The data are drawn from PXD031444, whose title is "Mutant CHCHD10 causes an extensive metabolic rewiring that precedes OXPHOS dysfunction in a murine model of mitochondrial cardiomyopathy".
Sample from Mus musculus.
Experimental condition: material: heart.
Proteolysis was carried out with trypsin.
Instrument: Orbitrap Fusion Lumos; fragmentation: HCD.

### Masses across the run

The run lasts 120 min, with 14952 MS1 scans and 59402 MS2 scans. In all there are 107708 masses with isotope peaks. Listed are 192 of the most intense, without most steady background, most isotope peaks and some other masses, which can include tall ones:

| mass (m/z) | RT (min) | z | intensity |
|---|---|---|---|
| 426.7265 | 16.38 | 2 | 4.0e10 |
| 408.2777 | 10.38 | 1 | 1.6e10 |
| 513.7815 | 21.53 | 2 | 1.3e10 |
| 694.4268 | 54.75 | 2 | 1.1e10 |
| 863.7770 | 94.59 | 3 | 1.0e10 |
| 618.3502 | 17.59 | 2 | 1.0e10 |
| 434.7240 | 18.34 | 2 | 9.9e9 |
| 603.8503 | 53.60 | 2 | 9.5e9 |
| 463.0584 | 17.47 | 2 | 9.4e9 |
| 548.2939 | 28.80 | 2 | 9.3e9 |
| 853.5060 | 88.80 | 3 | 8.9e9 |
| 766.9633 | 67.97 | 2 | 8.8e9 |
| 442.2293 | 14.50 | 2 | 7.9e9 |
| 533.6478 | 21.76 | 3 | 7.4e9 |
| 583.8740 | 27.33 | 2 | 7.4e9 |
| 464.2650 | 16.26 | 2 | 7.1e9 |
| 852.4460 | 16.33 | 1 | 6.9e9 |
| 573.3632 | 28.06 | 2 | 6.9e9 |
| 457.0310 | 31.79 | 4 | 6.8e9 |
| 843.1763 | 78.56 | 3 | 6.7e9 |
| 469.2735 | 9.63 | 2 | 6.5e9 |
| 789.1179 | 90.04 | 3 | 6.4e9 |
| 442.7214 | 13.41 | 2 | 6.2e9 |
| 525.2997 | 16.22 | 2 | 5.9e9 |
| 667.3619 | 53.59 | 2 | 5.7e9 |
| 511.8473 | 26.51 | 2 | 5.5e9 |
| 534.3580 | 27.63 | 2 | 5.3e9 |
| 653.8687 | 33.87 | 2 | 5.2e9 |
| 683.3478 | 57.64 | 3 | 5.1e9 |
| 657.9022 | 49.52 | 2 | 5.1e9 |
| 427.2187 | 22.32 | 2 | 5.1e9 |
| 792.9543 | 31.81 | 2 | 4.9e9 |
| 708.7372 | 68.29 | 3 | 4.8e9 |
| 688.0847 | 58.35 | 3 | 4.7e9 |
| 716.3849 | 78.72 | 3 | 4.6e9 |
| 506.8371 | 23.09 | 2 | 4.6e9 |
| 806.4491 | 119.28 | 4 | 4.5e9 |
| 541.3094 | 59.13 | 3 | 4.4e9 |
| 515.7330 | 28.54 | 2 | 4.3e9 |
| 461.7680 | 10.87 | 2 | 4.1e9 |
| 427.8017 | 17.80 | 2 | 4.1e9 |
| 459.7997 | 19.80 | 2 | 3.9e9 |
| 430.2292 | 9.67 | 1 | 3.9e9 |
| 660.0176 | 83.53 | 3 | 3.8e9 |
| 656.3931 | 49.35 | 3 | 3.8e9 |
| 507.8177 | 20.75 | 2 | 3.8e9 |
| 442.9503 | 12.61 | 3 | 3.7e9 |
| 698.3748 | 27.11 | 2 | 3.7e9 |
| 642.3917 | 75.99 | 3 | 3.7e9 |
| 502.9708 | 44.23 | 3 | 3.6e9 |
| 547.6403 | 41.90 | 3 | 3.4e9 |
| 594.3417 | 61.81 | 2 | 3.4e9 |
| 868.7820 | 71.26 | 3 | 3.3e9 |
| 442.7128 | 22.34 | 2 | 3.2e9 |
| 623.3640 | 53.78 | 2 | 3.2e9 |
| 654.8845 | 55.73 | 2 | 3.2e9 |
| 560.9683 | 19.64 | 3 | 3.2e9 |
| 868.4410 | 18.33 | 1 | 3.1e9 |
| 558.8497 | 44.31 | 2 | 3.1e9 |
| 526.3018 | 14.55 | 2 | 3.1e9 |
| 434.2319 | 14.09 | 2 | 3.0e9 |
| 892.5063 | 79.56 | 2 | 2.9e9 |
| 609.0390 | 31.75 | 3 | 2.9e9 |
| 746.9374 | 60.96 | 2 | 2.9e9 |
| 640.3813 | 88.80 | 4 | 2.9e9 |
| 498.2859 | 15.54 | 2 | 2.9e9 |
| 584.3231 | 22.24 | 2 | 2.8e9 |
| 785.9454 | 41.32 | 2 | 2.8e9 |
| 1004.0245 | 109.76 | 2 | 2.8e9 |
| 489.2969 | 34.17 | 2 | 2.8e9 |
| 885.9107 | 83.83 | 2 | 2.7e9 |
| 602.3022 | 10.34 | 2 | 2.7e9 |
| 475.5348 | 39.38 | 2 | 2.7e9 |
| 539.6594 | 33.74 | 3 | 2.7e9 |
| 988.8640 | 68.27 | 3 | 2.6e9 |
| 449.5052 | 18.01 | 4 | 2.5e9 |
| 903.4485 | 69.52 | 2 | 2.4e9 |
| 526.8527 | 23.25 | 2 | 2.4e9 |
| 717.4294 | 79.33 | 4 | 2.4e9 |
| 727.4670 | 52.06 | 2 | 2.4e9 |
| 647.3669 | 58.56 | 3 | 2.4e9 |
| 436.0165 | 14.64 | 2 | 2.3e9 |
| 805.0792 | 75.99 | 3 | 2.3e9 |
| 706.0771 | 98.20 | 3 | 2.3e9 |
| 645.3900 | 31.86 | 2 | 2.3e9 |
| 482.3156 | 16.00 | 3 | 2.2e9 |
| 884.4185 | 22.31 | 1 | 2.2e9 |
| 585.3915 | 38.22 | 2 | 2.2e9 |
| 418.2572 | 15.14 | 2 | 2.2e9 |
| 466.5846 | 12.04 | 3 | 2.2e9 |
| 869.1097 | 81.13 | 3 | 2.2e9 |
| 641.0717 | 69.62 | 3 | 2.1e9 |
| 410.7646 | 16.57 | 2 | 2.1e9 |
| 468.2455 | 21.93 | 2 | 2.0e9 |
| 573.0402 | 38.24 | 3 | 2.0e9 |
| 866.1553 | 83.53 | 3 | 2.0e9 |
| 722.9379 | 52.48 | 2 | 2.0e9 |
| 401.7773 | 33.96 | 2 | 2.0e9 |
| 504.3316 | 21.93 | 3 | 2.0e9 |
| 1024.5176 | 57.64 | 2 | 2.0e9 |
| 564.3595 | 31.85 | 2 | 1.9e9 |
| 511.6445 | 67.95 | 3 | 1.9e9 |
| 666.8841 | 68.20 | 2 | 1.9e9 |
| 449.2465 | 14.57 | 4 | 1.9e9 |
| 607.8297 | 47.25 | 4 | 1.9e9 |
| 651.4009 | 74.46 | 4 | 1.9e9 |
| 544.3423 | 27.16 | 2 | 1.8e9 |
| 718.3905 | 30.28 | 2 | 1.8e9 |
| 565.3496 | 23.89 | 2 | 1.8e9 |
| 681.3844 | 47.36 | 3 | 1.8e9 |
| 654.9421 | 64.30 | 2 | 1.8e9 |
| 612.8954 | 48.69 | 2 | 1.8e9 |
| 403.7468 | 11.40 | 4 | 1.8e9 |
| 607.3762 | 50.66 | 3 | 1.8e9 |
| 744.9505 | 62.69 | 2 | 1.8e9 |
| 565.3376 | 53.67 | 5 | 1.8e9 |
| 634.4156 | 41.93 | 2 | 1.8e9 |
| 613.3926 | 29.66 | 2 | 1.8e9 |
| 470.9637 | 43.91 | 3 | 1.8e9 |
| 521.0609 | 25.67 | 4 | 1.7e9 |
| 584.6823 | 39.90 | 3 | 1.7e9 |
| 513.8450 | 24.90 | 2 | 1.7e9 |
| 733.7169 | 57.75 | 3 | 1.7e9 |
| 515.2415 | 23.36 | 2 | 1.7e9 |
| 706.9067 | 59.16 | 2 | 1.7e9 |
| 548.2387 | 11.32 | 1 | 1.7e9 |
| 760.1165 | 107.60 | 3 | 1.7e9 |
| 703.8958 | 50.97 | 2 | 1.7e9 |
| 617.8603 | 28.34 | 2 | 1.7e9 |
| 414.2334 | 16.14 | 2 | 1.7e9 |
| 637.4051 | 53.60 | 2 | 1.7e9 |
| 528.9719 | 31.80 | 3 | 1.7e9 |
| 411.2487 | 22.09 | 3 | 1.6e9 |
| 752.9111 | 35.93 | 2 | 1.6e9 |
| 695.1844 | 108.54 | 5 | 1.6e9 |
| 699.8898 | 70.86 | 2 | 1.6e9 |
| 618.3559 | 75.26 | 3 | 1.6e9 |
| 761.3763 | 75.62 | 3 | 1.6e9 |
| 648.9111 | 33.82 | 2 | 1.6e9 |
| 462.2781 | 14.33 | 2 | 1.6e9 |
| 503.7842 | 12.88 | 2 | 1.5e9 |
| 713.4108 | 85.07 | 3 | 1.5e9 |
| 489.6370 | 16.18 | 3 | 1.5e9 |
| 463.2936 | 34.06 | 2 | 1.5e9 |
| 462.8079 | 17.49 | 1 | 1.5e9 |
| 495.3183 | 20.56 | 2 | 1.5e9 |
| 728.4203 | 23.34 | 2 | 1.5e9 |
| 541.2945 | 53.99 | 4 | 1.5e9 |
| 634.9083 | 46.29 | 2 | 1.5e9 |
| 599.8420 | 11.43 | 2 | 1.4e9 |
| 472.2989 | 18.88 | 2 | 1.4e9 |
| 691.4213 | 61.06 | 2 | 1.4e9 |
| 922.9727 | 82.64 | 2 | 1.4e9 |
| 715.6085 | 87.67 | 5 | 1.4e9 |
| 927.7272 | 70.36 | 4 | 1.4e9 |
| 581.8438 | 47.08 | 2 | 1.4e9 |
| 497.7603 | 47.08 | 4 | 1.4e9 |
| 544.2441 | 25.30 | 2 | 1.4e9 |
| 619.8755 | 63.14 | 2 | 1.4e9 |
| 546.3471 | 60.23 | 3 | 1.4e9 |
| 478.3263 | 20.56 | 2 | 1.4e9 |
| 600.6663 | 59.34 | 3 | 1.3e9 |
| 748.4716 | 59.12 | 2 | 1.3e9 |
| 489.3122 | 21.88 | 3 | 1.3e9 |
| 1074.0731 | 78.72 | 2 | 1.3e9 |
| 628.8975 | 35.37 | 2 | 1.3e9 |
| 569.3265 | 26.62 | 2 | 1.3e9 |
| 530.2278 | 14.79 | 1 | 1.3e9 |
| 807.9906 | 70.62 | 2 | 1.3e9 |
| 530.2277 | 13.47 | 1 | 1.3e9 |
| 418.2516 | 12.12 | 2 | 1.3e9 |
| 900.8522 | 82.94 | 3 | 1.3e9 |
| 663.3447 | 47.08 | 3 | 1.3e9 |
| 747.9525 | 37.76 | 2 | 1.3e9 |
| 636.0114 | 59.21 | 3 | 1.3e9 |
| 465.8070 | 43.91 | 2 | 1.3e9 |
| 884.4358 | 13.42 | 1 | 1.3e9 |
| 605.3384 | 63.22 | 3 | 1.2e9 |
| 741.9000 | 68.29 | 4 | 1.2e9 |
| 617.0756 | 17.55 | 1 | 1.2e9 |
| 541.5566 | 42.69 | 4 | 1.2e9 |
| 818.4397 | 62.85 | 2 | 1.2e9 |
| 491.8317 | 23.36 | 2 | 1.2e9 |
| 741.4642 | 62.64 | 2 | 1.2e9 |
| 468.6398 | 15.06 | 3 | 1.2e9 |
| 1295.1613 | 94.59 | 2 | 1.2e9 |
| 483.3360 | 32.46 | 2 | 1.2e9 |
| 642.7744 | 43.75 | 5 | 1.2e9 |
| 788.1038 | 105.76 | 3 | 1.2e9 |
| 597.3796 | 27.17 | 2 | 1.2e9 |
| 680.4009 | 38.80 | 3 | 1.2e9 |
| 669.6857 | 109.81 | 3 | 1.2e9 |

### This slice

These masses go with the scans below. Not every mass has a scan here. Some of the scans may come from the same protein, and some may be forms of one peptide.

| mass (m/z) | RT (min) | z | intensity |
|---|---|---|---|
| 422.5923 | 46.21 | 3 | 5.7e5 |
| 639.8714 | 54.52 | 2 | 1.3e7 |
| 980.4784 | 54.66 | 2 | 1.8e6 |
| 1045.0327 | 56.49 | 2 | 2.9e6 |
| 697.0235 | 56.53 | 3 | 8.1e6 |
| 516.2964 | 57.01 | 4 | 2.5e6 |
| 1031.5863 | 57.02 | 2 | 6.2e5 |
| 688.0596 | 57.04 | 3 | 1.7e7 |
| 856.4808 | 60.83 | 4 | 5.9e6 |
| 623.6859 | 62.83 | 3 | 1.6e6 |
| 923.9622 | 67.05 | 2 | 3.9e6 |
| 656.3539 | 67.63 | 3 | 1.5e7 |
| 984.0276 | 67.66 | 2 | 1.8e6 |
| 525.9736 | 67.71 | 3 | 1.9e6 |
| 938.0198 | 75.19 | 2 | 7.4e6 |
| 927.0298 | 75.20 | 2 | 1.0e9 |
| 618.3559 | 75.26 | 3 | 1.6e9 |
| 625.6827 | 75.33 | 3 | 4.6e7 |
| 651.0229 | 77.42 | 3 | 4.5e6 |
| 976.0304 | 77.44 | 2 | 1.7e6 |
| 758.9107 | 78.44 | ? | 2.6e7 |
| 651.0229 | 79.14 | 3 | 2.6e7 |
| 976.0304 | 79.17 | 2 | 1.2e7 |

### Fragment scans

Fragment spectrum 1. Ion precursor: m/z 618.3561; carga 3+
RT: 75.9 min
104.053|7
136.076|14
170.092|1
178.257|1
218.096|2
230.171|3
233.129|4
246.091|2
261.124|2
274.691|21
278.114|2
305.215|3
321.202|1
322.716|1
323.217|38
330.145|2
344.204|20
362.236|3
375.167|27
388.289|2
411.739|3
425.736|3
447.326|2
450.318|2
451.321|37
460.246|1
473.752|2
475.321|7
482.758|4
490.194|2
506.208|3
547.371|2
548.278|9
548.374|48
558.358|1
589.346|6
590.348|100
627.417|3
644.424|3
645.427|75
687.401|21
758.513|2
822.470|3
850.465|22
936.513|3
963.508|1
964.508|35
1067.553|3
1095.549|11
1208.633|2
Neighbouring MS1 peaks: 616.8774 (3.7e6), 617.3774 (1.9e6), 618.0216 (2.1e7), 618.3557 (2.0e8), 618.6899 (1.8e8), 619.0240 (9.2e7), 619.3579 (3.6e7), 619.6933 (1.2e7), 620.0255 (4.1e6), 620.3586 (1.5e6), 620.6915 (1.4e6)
Fragment matches:
451.32 → y1 +K(+304.21)
548.37 → y2 +P
274.69 → y2²⁺
645.43 → y3 +P
323.22 → y3²⁺
758.51 → y4 +L
362.24 → b1 +(+304.21)-G
475.32 → b2 +L
590.35 → b3 +D
687.40 → b4 +P
850.47 → b5 +Y
964.51 → b6 +N
1095.55 → b7 +M
1208.63 → b8 +L
627.42 → y3-H2O
447.33 → a2
822.47 → a5
936.51 → a6
1067.55 → a7
218.10 → internal-NM-CO
233.13 → internal-PY-CO
246.09 → internal-NM
261.12 → internal-PY
278.11 → internal-YN
375.17 → internal-PYN
490.19 → internal-DPYN
506.21 → internal-PYNM
104.05 → imm. M
136.08 → imm. Y
305.22 → tag ion
Peptide: (+304.21)-GLDPYNMLPPK(+304.21) (99%)
Protein: Cytochrome c oxidase subunit 5B, mitochondrial (Cox5b, P19536)

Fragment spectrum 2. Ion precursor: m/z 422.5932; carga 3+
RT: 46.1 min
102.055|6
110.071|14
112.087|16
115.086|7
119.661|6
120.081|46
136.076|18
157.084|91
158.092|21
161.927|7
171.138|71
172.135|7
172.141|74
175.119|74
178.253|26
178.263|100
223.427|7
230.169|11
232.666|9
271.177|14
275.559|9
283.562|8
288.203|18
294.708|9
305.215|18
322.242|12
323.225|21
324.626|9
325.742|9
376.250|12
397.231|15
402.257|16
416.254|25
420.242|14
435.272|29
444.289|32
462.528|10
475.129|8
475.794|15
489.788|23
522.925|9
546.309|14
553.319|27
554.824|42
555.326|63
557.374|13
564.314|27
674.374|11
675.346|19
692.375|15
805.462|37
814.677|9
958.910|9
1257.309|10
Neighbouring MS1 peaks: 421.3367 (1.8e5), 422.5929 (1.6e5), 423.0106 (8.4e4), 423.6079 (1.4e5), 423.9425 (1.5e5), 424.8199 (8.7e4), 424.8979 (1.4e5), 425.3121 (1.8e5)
Fragment matches:
175.12 → y1 +R
288.20 → y2 +L
435.27 → y3 +F
564.31 → y4 +E
692.38 → y5 +Q
805.46 → y6 +L
416.25 → b4²⁺
489.79 → b5²⁺ +F
158.09 → y1-NH3
271.18 → y2-NH3
546.31 → y4-H2O
675.35 → y5-NH3
557.37 → b2-NH3
102.06 → imm. E
112.09 → imm. R-NH3
120.08 → imm. F
305.22 → tag ion
Peptide: (+304.21)-RLQEFLR (99%)
Protein: Cell surface hyaluronidase (Cemip2, Q5FWI3)

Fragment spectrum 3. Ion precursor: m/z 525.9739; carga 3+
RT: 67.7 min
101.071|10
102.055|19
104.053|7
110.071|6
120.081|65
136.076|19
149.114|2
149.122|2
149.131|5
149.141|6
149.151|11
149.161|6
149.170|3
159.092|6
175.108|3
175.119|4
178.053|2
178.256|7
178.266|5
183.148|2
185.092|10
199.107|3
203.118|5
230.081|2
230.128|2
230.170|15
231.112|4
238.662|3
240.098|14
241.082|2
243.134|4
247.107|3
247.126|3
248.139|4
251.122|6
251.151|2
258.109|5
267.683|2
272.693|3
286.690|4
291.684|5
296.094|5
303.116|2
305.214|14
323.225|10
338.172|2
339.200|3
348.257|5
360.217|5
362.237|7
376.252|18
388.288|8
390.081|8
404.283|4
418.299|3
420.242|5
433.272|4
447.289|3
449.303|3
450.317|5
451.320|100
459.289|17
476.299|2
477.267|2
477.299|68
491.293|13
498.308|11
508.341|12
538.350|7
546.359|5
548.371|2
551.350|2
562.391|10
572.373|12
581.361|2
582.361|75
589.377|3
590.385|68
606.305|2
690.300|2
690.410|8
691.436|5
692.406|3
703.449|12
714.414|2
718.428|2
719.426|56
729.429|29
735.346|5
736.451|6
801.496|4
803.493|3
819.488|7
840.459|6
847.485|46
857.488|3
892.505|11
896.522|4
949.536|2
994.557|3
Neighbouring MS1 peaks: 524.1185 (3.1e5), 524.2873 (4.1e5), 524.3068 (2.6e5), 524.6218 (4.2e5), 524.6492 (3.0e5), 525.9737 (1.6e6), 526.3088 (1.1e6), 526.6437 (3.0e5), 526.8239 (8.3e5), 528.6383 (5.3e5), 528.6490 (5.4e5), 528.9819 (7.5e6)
Fragment matches:
451.32 → y1 +K(+304.21)
582.36 → y2 +M
291.68 → y2²⁺
729.43 → y3 +F
857.49 → y4 +Q
376.25 → b1 +(+304.21)-A
477.30 → b2 +T
590.39 → b3 +I
719.43 → b4 +E
847.49 → b5 +Q
994.56 → b6 +F
840.46 → y4-NH3
459.29 → b2-H2O
572.37 → b3-H2O
348.26 → a1
449.30 → a2
562.39 → a3
691.44 → a4
819.49 → a5
240.10 → internal-EQ-H2O
243.13 → internal-IE
258.11 → internal-EQ
101.07 → imm. Q
102.06 → imm. E
104.05 → imm. M
120.08 → imm. F
305.21 → tag ion
Peptide: (+304.21)-ATIEQFMK(+304.21) (99%)
Protein: BAG family molecular chaperone regulator 1 (Bag1, Q60739)

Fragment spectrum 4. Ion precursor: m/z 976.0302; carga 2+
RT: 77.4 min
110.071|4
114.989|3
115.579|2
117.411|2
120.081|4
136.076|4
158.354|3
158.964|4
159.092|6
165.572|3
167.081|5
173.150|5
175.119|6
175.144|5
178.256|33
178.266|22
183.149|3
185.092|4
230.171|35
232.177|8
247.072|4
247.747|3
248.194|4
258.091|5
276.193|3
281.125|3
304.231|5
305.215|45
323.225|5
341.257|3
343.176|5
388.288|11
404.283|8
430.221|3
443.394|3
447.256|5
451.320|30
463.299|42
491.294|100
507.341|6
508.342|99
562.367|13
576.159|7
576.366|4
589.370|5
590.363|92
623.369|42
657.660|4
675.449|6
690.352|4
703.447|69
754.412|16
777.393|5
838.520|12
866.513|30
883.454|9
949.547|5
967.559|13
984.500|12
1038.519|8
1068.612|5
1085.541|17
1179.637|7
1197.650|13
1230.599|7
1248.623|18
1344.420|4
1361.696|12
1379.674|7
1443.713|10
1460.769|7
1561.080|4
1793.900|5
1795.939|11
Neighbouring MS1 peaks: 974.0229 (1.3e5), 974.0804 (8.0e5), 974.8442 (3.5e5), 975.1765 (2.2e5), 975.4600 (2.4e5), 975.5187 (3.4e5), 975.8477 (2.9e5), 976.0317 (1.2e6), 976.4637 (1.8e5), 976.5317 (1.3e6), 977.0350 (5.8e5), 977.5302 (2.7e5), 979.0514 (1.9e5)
Fragment matches:
451.32 → y1 +K(+304.21)
508.34 → y2 +G
623.37 → y3 +N(+0.98)
754.41 → y4 +M
883.45 → y5 +E
984.50 → y6 +T
1085.54 → y7 +T
1248.62 → y8 +Y
1361.70 → y9 +I
1460.77 → y10 +V
491.29 → b1 +(+304.21)-W
590.36 → b2 +V
703.45 → b3 +I
866.51 → b4 +Y
967.56 → b5 +T
1068.61 → b6 +T
1197.65 → b7 +E
1443.71 → b9 +MN(+0.98)
1230.60 → y8-H2O
949.55 → b5-H2O
1179.64 → b7-H2O
463.30 → a1
562.37 → a2
675.45 → a3
838.52 → a4
136.08 → imm. Y
159.09 → imm. W
305.22 → tag ion
Peptide: (+304.21)-WVIYTTEMN(+0.98)GK(+304.21) (99%)
Protein: NADH dehydrogenase [ubiquinone] 1 alpha subcomplex subunit 12 (Ndufa12, Q7TMF3)

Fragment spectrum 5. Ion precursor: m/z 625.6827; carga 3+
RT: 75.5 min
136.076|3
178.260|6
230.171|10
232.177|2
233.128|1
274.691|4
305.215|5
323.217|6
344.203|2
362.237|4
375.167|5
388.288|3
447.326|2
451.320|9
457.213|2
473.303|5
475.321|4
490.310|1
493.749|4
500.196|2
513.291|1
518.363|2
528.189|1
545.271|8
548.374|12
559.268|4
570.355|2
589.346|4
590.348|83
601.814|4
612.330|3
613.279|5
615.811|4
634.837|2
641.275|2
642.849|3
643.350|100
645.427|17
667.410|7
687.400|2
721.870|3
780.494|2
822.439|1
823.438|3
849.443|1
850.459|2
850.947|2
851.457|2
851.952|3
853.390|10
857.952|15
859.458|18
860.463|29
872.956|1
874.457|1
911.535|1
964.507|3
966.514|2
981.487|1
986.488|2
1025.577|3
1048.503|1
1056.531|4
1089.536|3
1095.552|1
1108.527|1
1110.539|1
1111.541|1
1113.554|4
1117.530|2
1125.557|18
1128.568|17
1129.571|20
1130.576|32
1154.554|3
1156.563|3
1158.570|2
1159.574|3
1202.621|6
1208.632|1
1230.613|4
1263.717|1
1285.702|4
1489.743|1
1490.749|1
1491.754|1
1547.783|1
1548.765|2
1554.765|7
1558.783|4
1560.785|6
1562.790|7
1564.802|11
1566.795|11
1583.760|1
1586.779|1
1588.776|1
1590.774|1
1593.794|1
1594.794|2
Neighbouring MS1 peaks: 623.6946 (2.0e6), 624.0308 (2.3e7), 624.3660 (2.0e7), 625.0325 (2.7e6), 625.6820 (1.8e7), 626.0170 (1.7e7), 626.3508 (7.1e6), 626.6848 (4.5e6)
Fragment matches: -
Peptide: not identified

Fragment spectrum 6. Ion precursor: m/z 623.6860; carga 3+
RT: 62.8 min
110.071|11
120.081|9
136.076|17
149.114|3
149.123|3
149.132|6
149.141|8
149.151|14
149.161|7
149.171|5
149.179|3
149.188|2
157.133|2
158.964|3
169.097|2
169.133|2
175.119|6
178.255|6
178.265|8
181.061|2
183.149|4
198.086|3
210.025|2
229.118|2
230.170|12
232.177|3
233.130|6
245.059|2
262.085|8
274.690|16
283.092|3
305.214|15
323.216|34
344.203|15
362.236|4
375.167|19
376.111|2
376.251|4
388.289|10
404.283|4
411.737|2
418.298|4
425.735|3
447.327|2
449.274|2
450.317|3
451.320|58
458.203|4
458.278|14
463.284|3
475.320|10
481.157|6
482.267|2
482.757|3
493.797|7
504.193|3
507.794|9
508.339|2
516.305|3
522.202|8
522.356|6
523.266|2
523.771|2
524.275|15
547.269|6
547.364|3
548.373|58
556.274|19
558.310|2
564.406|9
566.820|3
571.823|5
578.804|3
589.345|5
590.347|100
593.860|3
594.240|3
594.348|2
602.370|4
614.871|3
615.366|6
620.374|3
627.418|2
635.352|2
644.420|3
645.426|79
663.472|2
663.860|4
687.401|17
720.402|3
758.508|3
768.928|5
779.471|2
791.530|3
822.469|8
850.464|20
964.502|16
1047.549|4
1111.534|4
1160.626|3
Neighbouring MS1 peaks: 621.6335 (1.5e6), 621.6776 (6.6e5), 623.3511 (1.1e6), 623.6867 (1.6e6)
Relative to scan 1, the neutral mass is about 15.99 Da heavier. The peaks in common include scan 1's b5, b6, y1, y2, y2²⁺, y3, y3²⁺ and y4. Shifted by that mass: that scan's b7 to 1111.53.
Fragment matches:
451.32 → y1 +K(+304.21)
548.37 → y2 +P
274.69 → y2²⁺
645.43 → y3 +P
323.22 → y3²⁺
758.51 → y4 +L
362.24 → b1 +(+304.21)-G
475.32 → b2 +L
590.35 → b3 +D
687.40 → b4 +P
850.46 → b5 +Y
964.50 → b6 +N
1111.53 → b7 +M(+15.99)
627.42 → y3-H2O
1047.55 → b7-CH4SO
1160.63 → b8-CH4SO
447.33 → a2
822.47 → a5
229.12 → internal-LD
262.09 → internal-NM(+15.99)
375.17 → internal-PYN
522.20 → internal-PYNM(+15.99)
136.08 → imm. Y
305.21 → tag ion
Peptide: (+304.21)-GLDPYNM(+15.99)LPPK(+304.21) (99%)
Protein: Cytochrome c oxidase subunit 5B, mitochondrial (Cox5b, P19536)

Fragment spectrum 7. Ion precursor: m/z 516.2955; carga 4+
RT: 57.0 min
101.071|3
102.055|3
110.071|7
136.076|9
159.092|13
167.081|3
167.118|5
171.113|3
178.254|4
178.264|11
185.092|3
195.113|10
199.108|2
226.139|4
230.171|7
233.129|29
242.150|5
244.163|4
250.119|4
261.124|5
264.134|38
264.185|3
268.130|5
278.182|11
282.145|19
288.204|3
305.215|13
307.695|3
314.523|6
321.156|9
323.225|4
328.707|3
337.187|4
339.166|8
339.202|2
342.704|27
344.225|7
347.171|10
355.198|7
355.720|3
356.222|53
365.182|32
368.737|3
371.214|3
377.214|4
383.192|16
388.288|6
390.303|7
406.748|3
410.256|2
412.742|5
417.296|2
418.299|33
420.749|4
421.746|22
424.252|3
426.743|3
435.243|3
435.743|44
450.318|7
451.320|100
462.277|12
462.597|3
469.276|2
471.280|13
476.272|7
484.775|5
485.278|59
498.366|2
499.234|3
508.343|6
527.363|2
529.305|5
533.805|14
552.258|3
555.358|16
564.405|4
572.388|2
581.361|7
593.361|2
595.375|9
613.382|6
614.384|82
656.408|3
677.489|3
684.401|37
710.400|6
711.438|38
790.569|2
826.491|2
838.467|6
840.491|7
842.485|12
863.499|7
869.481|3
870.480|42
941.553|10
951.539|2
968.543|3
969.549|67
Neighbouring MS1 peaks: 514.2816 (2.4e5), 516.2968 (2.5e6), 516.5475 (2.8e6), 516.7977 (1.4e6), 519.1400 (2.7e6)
Fragment matches:
451.32 → y1 +K(+304.21)
614.38 → y2 +Y
307.70 → y2²⁺
711.44 → y3 +P
356.22 → y3²⁺
406.75 → y4²⁺ +T
418.30 → b1 +(+304.21)-I
555.36 → b2 +H
278.18 → b2²⁺
684.40 → b3 +E
342.70 → b3²⁺
870.48 → b4 +W
435.74 → b4²⁺
969.55 → b5 +V
485.28 → b5²⁺
533.81 → b6²⁺ +P
951.54 → b5-H2O
476.27 → b5-H2O²⁺
390.30 → a1
527.36 → a2
656.41 → a3
842.49 → a4
941.55 → a5
167.08 → internal-PS-H2O
167.12 → internal-PP-CO
171.11 → internal-TP-CO
185.09 → internal-PS
195.11 → internal-PP
199.11 → internal-TP
233.13 → internal-PY-CO
261.12 → internal-PY
264.13 → internal-PPS-H2O
282.15 → internal-PPS
383.19 → internal-PPST
552.26 → internal-HEWV
102.06 → imm. E
110.07 → imm. H
136.08 → imm. Y
159.09 → imm. W
305.22 → tag ion
Peptide: (+304.21)-IHEWVPPSTPYK(+304.21) (99%)
Protein: NADH dehydrogenase [ubiquinone] 1 alpha subcomplex subunit 12 (Ndufa12, Q7TMF3)

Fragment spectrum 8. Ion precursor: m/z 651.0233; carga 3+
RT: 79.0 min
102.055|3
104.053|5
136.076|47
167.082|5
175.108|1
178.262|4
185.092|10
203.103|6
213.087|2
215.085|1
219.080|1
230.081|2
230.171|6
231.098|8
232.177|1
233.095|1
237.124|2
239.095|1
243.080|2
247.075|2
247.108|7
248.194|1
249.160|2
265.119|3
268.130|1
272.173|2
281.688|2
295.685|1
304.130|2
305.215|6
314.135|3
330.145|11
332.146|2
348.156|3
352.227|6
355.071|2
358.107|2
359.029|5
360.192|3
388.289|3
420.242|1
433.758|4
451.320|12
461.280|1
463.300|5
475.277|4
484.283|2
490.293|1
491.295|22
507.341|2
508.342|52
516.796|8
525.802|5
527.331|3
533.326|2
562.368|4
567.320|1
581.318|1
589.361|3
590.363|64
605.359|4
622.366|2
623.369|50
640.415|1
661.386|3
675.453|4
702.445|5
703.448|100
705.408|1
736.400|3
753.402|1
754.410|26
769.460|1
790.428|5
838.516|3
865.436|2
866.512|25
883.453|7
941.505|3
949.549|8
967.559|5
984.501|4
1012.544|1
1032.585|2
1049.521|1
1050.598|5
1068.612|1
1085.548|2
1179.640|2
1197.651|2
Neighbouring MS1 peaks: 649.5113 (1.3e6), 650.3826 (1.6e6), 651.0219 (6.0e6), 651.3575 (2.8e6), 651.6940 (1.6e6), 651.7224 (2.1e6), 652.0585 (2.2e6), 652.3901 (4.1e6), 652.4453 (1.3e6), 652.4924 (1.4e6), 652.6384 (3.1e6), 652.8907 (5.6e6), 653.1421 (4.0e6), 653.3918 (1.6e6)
The same neutral mass as scan 4, at another charge, but 2 min later. The peaks in common include scan 4's b7, y1, y2, y3, y4, y5, y6 and y7.
Fragment matches:
451.32 → y1 +K(+304.21)
508.34 → y2 +G
623.37 → y3 +N(+0.98)
754.41 → y4 +M
883.45 → y5 +E
984.50 → y6 +T
1085.55 → y7 +T
491.30 → b1 +(+304.21)-W
590.36 → b2 +V
703.45 → b3 +I
866.51 → b4 +Y
967.56 → b5 +T
1068.61 → b6 +T
1197.65 → b7 +E
605.36 → y3-H2O
736.40 → y4-H2O
865.44 → y5-H2O
949.55 → b5-H2O
1050.60 → b6-H2O
1179.64 → b7-H2O
463.30 → a1
562.37 → a2
675.45 → a3
838.52 → a4
175.11 → internal-TT-CO
185.09 → internal-TT-H2O
203.10 → internal-TT
213.09 → internal-TE-H2O
219.08 → internal-MN(+0.98)-CO
231.10 → internal-TE
237.12 → internal-YT-CO
247.08 → internal-MN(+0.98)
247.11 → internal-YT-H2O
265.12 → internal-YT
314.14 → internal-TTE-H2O
332.15 → internal-TTE
102.06 → imm. E
104.05 → imm. M
136.08 → imm. Y
305.22 → tag ion
Peptide: (+304.21)-WVIYTTEMN(+0.98)GK(+304.21) (99%)
Protein: NADH dehydrogenase [ubiquinone] 1 alpha subcomplex subunit 12 (Ndufa12, Q7TMF3)

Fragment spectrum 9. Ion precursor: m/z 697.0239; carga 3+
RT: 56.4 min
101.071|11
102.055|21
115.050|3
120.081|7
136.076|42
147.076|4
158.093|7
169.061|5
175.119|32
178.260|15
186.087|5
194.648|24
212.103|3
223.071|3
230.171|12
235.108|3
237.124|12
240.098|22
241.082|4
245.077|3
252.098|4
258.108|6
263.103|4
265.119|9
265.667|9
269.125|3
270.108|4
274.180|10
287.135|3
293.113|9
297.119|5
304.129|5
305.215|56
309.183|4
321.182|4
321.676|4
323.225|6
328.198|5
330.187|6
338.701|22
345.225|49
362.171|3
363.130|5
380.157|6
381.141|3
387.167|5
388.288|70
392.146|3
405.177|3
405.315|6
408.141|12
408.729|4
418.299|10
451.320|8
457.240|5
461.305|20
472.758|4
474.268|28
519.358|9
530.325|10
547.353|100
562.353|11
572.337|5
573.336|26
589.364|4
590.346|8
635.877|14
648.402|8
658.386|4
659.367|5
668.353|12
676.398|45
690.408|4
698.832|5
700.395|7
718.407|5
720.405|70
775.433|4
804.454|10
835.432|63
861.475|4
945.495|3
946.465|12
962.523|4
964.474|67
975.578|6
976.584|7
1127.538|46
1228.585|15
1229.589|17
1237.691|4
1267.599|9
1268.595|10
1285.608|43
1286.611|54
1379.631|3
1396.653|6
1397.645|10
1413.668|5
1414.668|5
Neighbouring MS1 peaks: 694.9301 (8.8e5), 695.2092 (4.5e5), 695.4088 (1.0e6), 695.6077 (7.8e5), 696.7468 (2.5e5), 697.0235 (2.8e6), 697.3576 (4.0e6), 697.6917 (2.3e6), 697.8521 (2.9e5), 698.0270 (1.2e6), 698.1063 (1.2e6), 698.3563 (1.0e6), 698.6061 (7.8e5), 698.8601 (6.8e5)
Fragment matches:
175.12 → y1 +R
345.23 → y3 +GL
474.27 → y4 +E
573.34 → y5 +V
720.41 → y6 +F
835.43 → y7 +D
964.47 → y8 +E
1127.54 → y9 +Y
1228.59 → y10 +T
1285.61 → y11 +G
1413.67 → y12 +Q
547.35 → b2 +NK(+304.21)
274.18 → b2²⁺
676.40 → b3 +E
338.70 → b3²⁺
804.45 → b4 +Q
861.48 → b5 +G
962.52 → b6 +T
158.09 → y1-NH3
328.20 → y3-NH3
457.24 → y4-NH3
946.47 → y8-H2O
1267.60 → y11-H2O
530.33 → b2-NH3
265.67 → b2-NH3²⁺
658.39 → b3-H2O
659.37 → b3-NH3
330.19 → b3-NH3²⁺
945.50 → b6-NH3
472.76 → b6-H2O²⁺
519.36 → a2
648.40 → a3
186.09 → internal-QG
235.11 → internal-DF-CO
237.12 → internal-TY-CO
240.10 → internal-EQ-H2O
245.08 → internal-ED
258.11 → internal-EQ
263.10 → internal-DF
265.12 → internal-TY
269.13 → internal-QGT-H2O
287.14 → internal-QGT
293.11 → internal-YE
362.17 → internal-DFV
392.15 → internal-EDF
408.14 → internal-YED
562.35 → internal-K(+304.21)E
690.41 → internal-K(+304.21)EQ
101.07 → imm. Q
102.06 → imm. E
120.08 → imm. F
136.08 → imm. Y
305.22 → tag ion
1229.59 → y10 13C
1268.60 → y11-H2O 13C
1286.61 → y11 13C
1414.67 → y12 13C
Peptide: NK(+304.21)EQGTYEDFVEGLR (99%)
Protein: Myosin light chain 4 (Myl4, P09541)

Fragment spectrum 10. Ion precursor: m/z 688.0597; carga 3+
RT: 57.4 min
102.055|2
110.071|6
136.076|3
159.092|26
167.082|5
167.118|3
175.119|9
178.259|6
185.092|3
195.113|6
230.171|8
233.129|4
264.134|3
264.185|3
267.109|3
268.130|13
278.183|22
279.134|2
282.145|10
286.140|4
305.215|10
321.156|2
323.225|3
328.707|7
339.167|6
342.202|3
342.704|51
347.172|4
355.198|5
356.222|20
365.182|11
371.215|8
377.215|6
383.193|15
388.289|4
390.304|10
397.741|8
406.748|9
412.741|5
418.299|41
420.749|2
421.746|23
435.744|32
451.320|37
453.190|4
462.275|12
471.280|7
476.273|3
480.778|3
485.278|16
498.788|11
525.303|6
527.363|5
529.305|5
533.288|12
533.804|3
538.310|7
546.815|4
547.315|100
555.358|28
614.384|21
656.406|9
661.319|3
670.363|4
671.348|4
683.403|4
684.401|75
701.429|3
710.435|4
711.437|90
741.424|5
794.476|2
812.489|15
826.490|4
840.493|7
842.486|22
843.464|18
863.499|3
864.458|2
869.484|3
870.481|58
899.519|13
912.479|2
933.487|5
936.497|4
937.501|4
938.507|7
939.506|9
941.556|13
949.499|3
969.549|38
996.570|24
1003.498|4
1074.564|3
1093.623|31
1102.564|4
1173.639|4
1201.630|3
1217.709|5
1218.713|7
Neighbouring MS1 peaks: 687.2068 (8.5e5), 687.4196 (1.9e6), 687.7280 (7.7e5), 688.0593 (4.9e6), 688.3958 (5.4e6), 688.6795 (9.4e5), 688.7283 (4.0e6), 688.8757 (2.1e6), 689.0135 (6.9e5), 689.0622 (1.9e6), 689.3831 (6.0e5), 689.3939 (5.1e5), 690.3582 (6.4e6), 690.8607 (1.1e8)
The same neutral mass as scan 7, at another charge and at about the same time. Shared peaks include that scan's b5, b5²⁺, b6²⁺, y1, y2, y3, y3²⁺ and y4²⁺.
Fragment matches:
451.32 → y1 +K(+304.21)
614.38 → y2 +Y
711.44 → y3 +P
356.22 → y3²⁺
812.49 → y4 +T
406.75 → y4²⁺
899.52 → y5 +S
996.57 → y6 +P
498.79 → y6²⁺
1093.62 → y7 +P
547.32 → y7²⁺
418.30 → b1 +(+304.21)-I
555.36 → b2 +H
278.18 → b2²⁺
684.40 → b3 +E
342.70 → b3²⁺
870.48 → b4 +W
435.74 → b4²⁺
969.55 → b5 +V
485.28 → b5²⁺
533.80 → b6²⁺ +P
794.48 → y4-H2O
397.74 → y4-H2O²⁺
538.31 → y7-H2O²⁺
476.27 → b5-H2O²⁺
390.30 → a1
527.36 → a2
656.41 → a3
842.49 → a4
941.56 → a5
167.08 → internal-PS-H2O
167.12 → internal-PP-CO
185.09 → internal-PS
195.11 → internal-PP
264.13 → internal-PPS-H2O
267.11 → internal-HE
268.13 → internal-PST-H2O
282.15 → internal-PPS
286.14 → internal-PST
383.19 → internal-PPST
453.19 → internal-HEW
102.06 → imm. E
110.07 → imm. H
136.08 → imm. Y
159.09 → imm. W
305.22 → tag ion
Peptide: (+304.21)-IHEWVPPSTPYK(+304.21) (99%)
Protein: NADH dehydrogenase [ubiquinone] 1 alpha subcomplex subunit 12 (Ndufa12, Q7TMF3)

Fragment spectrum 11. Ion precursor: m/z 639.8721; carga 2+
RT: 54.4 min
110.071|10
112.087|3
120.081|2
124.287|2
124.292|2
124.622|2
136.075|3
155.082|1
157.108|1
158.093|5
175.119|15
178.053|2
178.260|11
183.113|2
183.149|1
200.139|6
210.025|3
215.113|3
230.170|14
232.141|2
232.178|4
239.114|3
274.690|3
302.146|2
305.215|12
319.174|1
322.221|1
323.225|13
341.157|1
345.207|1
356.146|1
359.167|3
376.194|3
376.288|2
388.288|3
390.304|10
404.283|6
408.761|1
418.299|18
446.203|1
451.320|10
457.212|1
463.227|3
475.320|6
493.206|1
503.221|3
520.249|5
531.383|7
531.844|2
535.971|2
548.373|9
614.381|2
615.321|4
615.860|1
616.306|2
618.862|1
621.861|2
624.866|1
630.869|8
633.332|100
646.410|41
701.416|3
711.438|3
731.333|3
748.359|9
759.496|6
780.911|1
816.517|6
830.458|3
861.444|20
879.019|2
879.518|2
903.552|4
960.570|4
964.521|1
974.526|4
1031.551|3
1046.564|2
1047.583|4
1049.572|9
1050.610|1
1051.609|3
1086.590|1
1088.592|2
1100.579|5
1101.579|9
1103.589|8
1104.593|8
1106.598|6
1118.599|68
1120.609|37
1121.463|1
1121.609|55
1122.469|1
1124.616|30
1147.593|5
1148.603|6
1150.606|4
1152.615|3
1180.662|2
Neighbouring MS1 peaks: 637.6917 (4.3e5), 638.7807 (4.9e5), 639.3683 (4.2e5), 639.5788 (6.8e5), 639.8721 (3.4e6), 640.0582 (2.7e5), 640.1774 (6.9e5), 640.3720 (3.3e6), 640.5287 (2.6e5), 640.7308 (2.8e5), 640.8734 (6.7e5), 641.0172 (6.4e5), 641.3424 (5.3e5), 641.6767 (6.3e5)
Fragment matches:
175.12 → y1 +R
232.14 → y2 +G
319.17 → y3 +S
376.19 → y4 +G
463.23 → y5 +S
520.25 → y6 +G
633.33 → y7 +L
748.36 → y8 +D
861.44 → y9 +L
418.30 → b1 +(+304.21)-I
531.38 → b2 +L
646.41 → b3 +D
759.50 → b4 +L
816.52 → b5 +G
903.55 → b6 +S
960.57 → b7 +G
157.11 → y1-H2O
158.09 → y1-NH3
215.11 → y2-NH3
302.15 → y3-NH3
359.17 → y4-NH3
446.20 → y5-NH3
503.22 → y6-NH3
615.32 → y7-H2O
616.31 → y7-NH3
731.33 → y8-NH3
390.30 → a1
630.87 → prec-H2O²⁺
112.09 → imm. R-NH3
305.22 → tag ion
Peptide: (+304.21)-ILDLGSGSGR (99%)
Protein: Arsenite methyltransferase (As3mt, Q91WU5)

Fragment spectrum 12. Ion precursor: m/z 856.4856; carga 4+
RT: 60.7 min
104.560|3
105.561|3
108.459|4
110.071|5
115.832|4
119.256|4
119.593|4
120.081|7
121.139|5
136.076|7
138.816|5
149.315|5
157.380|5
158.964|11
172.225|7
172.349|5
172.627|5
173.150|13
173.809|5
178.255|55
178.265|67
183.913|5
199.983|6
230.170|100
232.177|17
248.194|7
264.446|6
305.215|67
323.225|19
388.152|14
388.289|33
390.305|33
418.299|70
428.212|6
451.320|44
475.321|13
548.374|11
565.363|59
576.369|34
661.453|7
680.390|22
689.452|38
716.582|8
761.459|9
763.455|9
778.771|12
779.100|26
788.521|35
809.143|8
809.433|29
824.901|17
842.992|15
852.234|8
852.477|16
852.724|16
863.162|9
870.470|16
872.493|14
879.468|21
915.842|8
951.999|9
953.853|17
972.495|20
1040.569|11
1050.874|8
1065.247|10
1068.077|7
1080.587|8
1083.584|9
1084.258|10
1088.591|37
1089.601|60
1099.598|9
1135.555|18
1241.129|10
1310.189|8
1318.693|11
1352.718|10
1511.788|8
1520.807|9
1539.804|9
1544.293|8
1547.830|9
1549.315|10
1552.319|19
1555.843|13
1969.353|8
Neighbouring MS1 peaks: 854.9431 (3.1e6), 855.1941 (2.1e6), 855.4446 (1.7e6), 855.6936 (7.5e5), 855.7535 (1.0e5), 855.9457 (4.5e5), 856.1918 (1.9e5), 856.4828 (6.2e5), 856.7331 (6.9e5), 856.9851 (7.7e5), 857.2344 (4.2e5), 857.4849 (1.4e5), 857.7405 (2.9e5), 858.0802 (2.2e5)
Fragment matches:
451.32 → y1 +K(+304.21)
565.36 → y2 +N
680.39 → y3 +D
809.43 → y4 +E
972.50 → y5 +Y
1135.56 → y6 +Y
778.77 → y11³⁺
418.30 → b1 +(+304.21)-I
475.32 → b2 +G
576.37 → b3 +T
689.45 → b4 +L
788.52 → b5 +V
761.46 → b9²⁺
842.99 → b10²⁺ +Y
763.46 → b13³⁺ +GNK(+304.21)
390.31 → a1
548.37 → a3
661.45 → a4
136.08 → imm. Y
305.22 → tag ion
779.10 → y11³⁺ 13C
Peptide: (+304.21)-IGTLVGEDK(+304.21)YGNK(+304.21)YYEDNK(+304.21) (90%)
Protein: NADH dehydrogenase [ubiquinone] 1 alpha subcomplex subunit 12 (Ndufa12, Q7TMF3)

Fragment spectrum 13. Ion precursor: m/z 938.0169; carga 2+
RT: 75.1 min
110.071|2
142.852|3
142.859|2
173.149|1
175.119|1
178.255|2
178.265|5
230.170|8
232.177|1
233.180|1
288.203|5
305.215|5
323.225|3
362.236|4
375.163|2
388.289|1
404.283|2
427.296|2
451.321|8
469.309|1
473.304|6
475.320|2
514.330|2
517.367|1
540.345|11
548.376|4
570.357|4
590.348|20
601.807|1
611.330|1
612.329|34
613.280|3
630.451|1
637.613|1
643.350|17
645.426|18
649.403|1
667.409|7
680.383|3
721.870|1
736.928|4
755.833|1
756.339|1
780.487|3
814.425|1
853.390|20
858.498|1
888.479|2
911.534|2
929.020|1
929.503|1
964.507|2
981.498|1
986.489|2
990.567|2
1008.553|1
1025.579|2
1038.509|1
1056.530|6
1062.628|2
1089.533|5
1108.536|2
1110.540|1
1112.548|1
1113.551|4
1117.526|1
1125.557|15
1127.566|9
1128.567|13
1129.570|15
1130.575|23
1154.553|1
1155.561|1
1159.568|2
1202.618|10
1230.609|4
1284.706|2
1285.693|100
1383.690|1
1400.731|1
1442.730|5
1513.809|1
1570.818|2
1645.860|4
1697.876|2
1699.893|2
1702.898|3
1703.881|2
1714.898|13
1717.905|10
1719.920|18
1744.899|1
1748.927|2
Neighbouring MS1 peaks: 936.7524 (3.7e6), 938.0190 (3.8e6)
Fragment matches: -
Peptide: no confident match

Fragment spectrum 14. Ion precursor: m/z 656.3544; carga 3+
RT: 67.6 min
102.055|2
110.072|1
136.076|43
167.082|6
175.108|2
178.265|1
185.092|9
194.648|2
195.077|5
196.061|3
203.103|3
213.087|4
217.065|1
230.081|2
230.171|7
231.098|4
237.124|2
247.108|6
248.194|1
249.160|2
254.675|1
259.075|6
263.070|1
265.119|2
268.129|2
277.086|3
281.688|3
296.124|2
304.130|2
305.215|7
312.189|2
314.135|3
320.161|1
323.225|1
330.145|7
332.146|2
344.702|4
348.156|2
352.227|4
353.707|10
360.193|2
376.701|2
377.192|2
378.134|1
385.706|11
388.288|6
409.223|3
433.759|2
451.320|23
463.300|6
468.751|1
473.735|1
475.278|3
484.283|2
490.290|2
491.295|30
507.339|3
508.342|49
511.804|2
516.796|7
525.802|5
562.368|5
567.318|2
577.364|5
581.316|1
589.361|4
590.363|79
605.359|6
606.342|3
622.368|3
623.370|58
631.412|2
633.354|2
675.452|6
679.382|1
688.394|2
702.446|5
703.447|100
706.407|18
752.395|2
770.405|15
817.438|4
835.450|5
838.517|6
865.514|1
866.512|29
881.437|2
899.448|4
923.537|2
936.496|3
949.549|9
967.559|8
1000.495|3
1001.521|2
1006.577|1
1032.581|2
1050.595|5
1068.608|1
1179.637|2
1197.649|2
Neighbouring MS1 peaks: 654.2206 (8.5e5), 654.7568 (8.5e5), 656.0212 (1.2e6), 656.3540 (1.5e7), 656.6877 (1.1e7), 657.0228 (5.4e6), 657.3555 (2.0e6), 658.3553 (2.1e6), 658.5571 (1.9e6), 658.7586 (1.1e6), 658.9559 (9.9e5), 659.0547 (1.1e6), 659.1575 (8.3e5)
Against scan 8, this peptide measures about 15.99 Da heavier. The peaks in common include that scan's b3, b4, b5, b6, b7, y1, y2 and y3. Moved by the same mass: scan 8's y4 to 770.41, y5 to 899.45, y6 to 1000.50.
Fragment matches:
451.32 → y1 +K(+304.21)
508.34 → y2 +G
254.68 → y2²⁺
623.37 → y3 +N(+0.98)
312.19 → y3²⁺
770.41 → y4 +M(+15.99)
385.71 → y4²⁺
899.45 → y5 +E
1000.50 → y6 +T
491.30 → b1 +(+304.21)-W
590.36 → b2 +V
703.45 → b3 +I
866.51 → b4 +Y
967.56 → b5 +T
1068.61 → b6 +T
1197.65 → b7 +E
605.36 → y3-H2O
606.34 → y3-NH3
706.41 → y4-CH4SO
752.40 → y4-H2O
353.71 → y4-CH4SO²⁺
377.19 → y4-NH3²⁺
835.45 → y5-CH4SO
881.44 → y5-H2O
936.50 → y6-CH4SO
949.55 → b5-H2O
1050.60 → b6-H2O
1179.64 → b7-H2O
463.30 → a1
562.37 → a2
675.45 → a3
838.52 → a4
175.11 → internal-TT-CO
185.09 → internal-TT-H2O
203.10 → internal-TT
213.09 → internal-TE-H2O
231.10 → internal-TE
237.12 → internal-YT-CO
247.11 → internal-YT-H2O
259.08 → internal-EM(+15.99)-H2O
263.07 → internal-M(+15.99)N(+0.98)
265.12 → internal-YT
277.09 → internal-EM(+15.99)
314.14 → internal-TTE-H2O
332.15 → internal-TTE
378.13 → internal-TEM(+15.99)
102.06 → imm. E
136.08 → imm. Y
305.22 → tag ion
Peptide: (+304.21)-WVIYTTEM(+15.99)N(+0.98)GK(+304.21) (99%)
Protein: NADH dehydrogenase [ubiquinone] 1 alpha subcomplex subunit 12 (Ndufa12, Q7TMF3)

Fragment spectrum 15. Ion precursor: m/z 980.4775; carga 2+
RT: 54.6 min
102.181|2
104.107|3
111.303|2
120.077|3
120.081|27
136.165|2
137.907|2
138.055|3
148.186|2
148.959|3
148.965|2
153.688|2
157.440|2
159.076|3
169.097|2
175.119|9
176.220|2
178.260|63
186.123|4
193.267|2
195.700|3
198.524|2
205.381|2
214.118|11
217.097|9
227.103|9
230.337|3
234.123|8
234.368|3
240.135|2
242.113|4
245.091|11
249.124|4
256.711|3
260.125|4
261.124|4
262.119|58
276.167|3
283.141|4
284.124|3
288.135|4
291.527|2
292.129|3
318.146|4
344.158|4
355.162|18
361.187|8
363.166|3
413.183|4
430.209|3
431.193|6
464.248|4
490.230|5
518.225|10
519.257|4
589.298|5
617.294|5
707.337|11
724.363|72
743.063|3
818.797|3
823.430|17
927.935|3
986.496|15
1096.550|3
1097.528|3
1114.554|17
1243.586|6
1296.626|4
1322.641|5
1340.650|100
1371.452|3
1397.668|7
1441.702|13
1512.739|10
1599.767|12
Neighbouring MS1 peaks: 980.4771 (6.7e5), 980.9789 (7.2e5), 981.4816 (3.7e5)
Fragment matches:
175.12 → y1 +R
276.17 → y2 +T
464.25 → y4 +ST
724.36 → y6 +PY
823.43 → y7 +V
986.50 → y8 +Y
1114.55 → y9 +Q
1243.59 → y10 +E
1340.65 → y11 +P
1441.70 → y12 +T
1512.74 → y13 +A
1599.77 → y14 +S
262.12 → b2 +FN
361.19 → b3 +V
519.26 → b5 +SA
707.34 → y6-NH3
1096.55 → y9-H2O
1097.53 → y9-NH3
1322.64 → y11-H2O
245.09 → b2-NH3
344.16 → b3-NH3
430.21 → b4-H2O
431.19 → b4-NH3
234.12 → a2
159.08 → internal-SA
186.12 → internal-NV-CO
214.12 → internal-NV
227.10 → internal-PE
242.11 → internal-SAT-H2O
260.13 → internal-SAT
261.12 → internal-PY
292.13 → internal-QY
355.16 → internal-PEQ
518.23 → internal-PEQY
617.29 → internal-PEQYV
120.08 → imm. F
Peptide: FNVSATPEQYVPYSTTR (99%)
Protein: NADH dehydrogenase [ubiquinone] 1 alpha subcomplex subunit 12 (Ndufa12, Q7TMF3)

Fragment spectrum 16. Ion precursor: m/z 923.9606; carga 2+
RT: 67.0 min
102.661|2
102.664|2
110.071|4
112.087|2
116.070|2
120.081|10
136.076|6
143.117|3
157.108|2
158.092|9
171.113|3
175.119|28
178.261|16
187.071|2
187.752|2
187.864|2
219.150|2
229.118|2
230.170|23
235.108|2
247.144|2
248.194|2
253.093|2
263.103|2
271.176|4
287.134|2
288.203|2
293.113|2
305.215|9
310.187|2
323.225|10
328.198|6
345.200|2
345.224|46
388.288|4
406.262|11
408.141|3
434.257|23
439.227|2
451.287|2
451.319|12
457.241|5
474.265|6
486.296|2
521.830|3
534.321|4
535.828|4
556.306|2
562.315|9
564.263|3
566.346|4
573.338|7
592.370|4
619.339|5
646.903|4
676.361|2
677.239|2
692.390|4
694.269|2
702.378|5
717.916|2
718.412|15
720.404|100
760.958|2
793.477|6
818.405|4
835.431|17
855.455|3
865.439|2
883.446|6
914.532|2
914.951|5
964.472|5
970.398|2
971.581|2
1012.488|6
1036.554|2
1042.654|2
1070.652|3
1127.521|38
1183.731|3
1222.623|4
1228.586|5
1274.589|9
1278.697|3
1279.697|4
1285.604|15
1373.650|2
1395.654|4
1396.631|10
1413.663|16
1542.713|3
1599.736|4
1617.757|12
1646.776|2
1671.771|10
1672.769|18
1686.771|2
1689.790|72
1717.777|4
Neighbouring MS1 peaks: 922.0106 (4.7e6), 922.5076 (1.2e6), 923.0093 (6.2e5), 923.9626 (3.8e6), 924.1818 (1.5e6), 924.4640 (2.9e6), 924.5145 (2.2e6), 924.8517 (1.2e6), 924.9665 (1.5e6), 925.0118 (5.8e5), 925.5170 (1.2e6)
Compared with scan 9, the neutral mass is about 242.14 Da lighter. Shared peaks include that scan's y4, y5, y6, y7, y8, y10, y11 and y12. Moved by the same mass: that scan's b3 to 434.26 (b1 here), b4 to 562.32 (b2 here), b5 to 619.34 (b3 here).
Fragment matches:
175.12 → y1 +R
288.20 → y2 +L
345.22 → y3 +G
474.27 → y4 +E
573.34 → y5 +V
720.40 → y6 +F
835.43 → y7 +D
964.47 → y8 +E
1228.59 → y10 +TY
1285.60 → y11 +G
1413.66 → y12 +Q
434.26 → b1 +(+304.21)-E
562.32 → b2 +Q
619.34 → b3 +G
883.45 → b5 +TY
1012.49 → b6 +E
1127.52 → b7 +D
1274.59 → b8 +F
1373.65 → b9 +V
157.11 → y1-H2O
158.09 → y1-NH3
271.18 → y2-NH3
328.20 → y3-NH3
457.24 → y4-NH3
556.31 → y5-NH3
818.41 → y7-NH3
1395.65 → y12-H2O
1396.63 → y12-NH3
702.38 → b4-H2O
865.44 → b5-H2O
406.26 → a1
534.32 → a2
855.46 → a5
914.95 → prec-H2O²⁺
143.12 → internal-GL-CO
171.11 → internal-GL
187.07 → internal-EG
219.15 → internal-FV-CO
229.12 → internal-VE
235.11 → internal-DF-CO
247.14 → internal-FV
263.10 → internal-DF
287.13 → internal-QGT
293.11 → internal-YE
408.14 → internal-YED
112.09 → imm. R-NH3
120.08 → imm. F
136.08 → imm. Y
305.22 → tag ion
Peptide: (+304.21)-EQGTYEDFVEGLR (99%)
Protein: Myosin light chain 4 (Myl4, P09541)

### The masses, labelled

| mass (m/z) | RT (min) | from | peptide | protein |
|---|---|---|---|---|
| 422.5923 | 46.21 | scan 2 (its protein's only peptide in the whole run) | (+304.21)-RLQEFLR | Cemip2 (rests on one peptide) |
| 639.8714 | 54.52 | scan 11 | (+304.21)-ILDLGSGSGR | As3mt |
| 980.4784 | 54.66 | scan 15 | FNVSATPEQYVPYSTTR | Ndufa12 |
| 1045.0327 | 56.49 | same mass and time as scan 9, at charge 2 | NK(+304.21)EQGTYEDFVEGLR | Myl4 |
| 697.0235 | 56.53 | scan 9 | NK(+304.21)EQGTYEDFVEGLR | Myl4 |
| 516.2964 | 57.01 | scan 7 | (+304.21)-IHEWVPPSTPYK(+304.21) | Ndufa12 |
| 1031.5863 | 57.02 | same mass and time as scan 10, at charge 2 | (+304.21)-IHEWVPPSTPYK(+304.21) | Ndufa12 |
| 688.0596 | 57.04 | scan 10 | (+304.21)-IHEWVPPSTPYK(+304.21) | Ndufa12 |
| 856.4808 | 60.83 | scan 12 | (+304.21)-IGTLVGEDK(+304.21)YGNK(+304.21)YYEDNK(+304.21) | Ndufa12 |
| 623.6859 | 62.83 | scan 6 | (+304.21)-GLDPYNM(+15.99)LPPK(+304.21) | Cox5b |
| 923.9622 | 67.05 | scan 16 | (+304.21)-EQGTYEDFVEGLR | Myl4 |
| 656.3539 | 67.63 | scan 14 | (+304.21)-WVIYTTEM(+15.99)N(+0.98)GK(+304.21) | Ndufa12 |
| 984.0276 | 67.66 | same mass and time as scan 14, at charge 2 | (+304.21)-WVIYTTEM(+15.99)N(+0.98)GK(+304.21) | Ndufa12 |
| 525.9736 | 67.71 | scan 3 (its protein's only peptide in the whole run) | (+304.21)-ATIEQFMK(+304.21) | Bag1 (rests on one peptide) |
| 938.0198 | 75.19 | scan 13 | no label | - |
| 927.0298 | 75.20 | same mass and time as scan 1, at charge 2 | (+304.21)-GLDPYNMLPPK(+304.21) | Cox5b |
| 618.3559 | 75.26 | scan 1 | (+304.21)-GLDPYNMLPPK(+304.21) | Cox5b |
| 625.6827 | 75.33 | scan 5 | no label | - |
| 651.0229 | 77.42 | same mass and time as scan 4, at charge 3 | (+304.21)-WVIYTTEMN(+0.98)GK(+304.21) | Ndufa12 |
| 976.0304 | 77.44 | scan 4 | (+304.21)-WVIYTTEMN(+0.98)GK(+304.21) | Ndufa12 |
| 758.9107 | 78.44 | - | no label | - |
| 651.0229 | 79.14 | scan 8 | (+304.21)-WVIYTTEMN(+0.98)GK(+304.21) | Ndufa12 |
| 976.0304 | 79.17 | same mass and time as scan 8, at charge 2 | (+304.21)-WVIYTTEMN(+0.98)GK(+304.21) | Ndufa12 |

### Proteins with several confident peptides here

- Scans 4, 7, 8, 10, 12, 14 and 15: 4 peptides of NADH dehydrogenase [ubiquinone] 1 alpha subcomplex subunit 12 (Ndufa12, Q7TMF3). These scans cover residues 35-53, 61-71, 115-131 and 134-145 of its 145 residues.
- Scans 9 and 16: 2 peptides of Myosin light chain 4 (Myl4, P09541). These scans cover residues 122-136 of its 193 residues.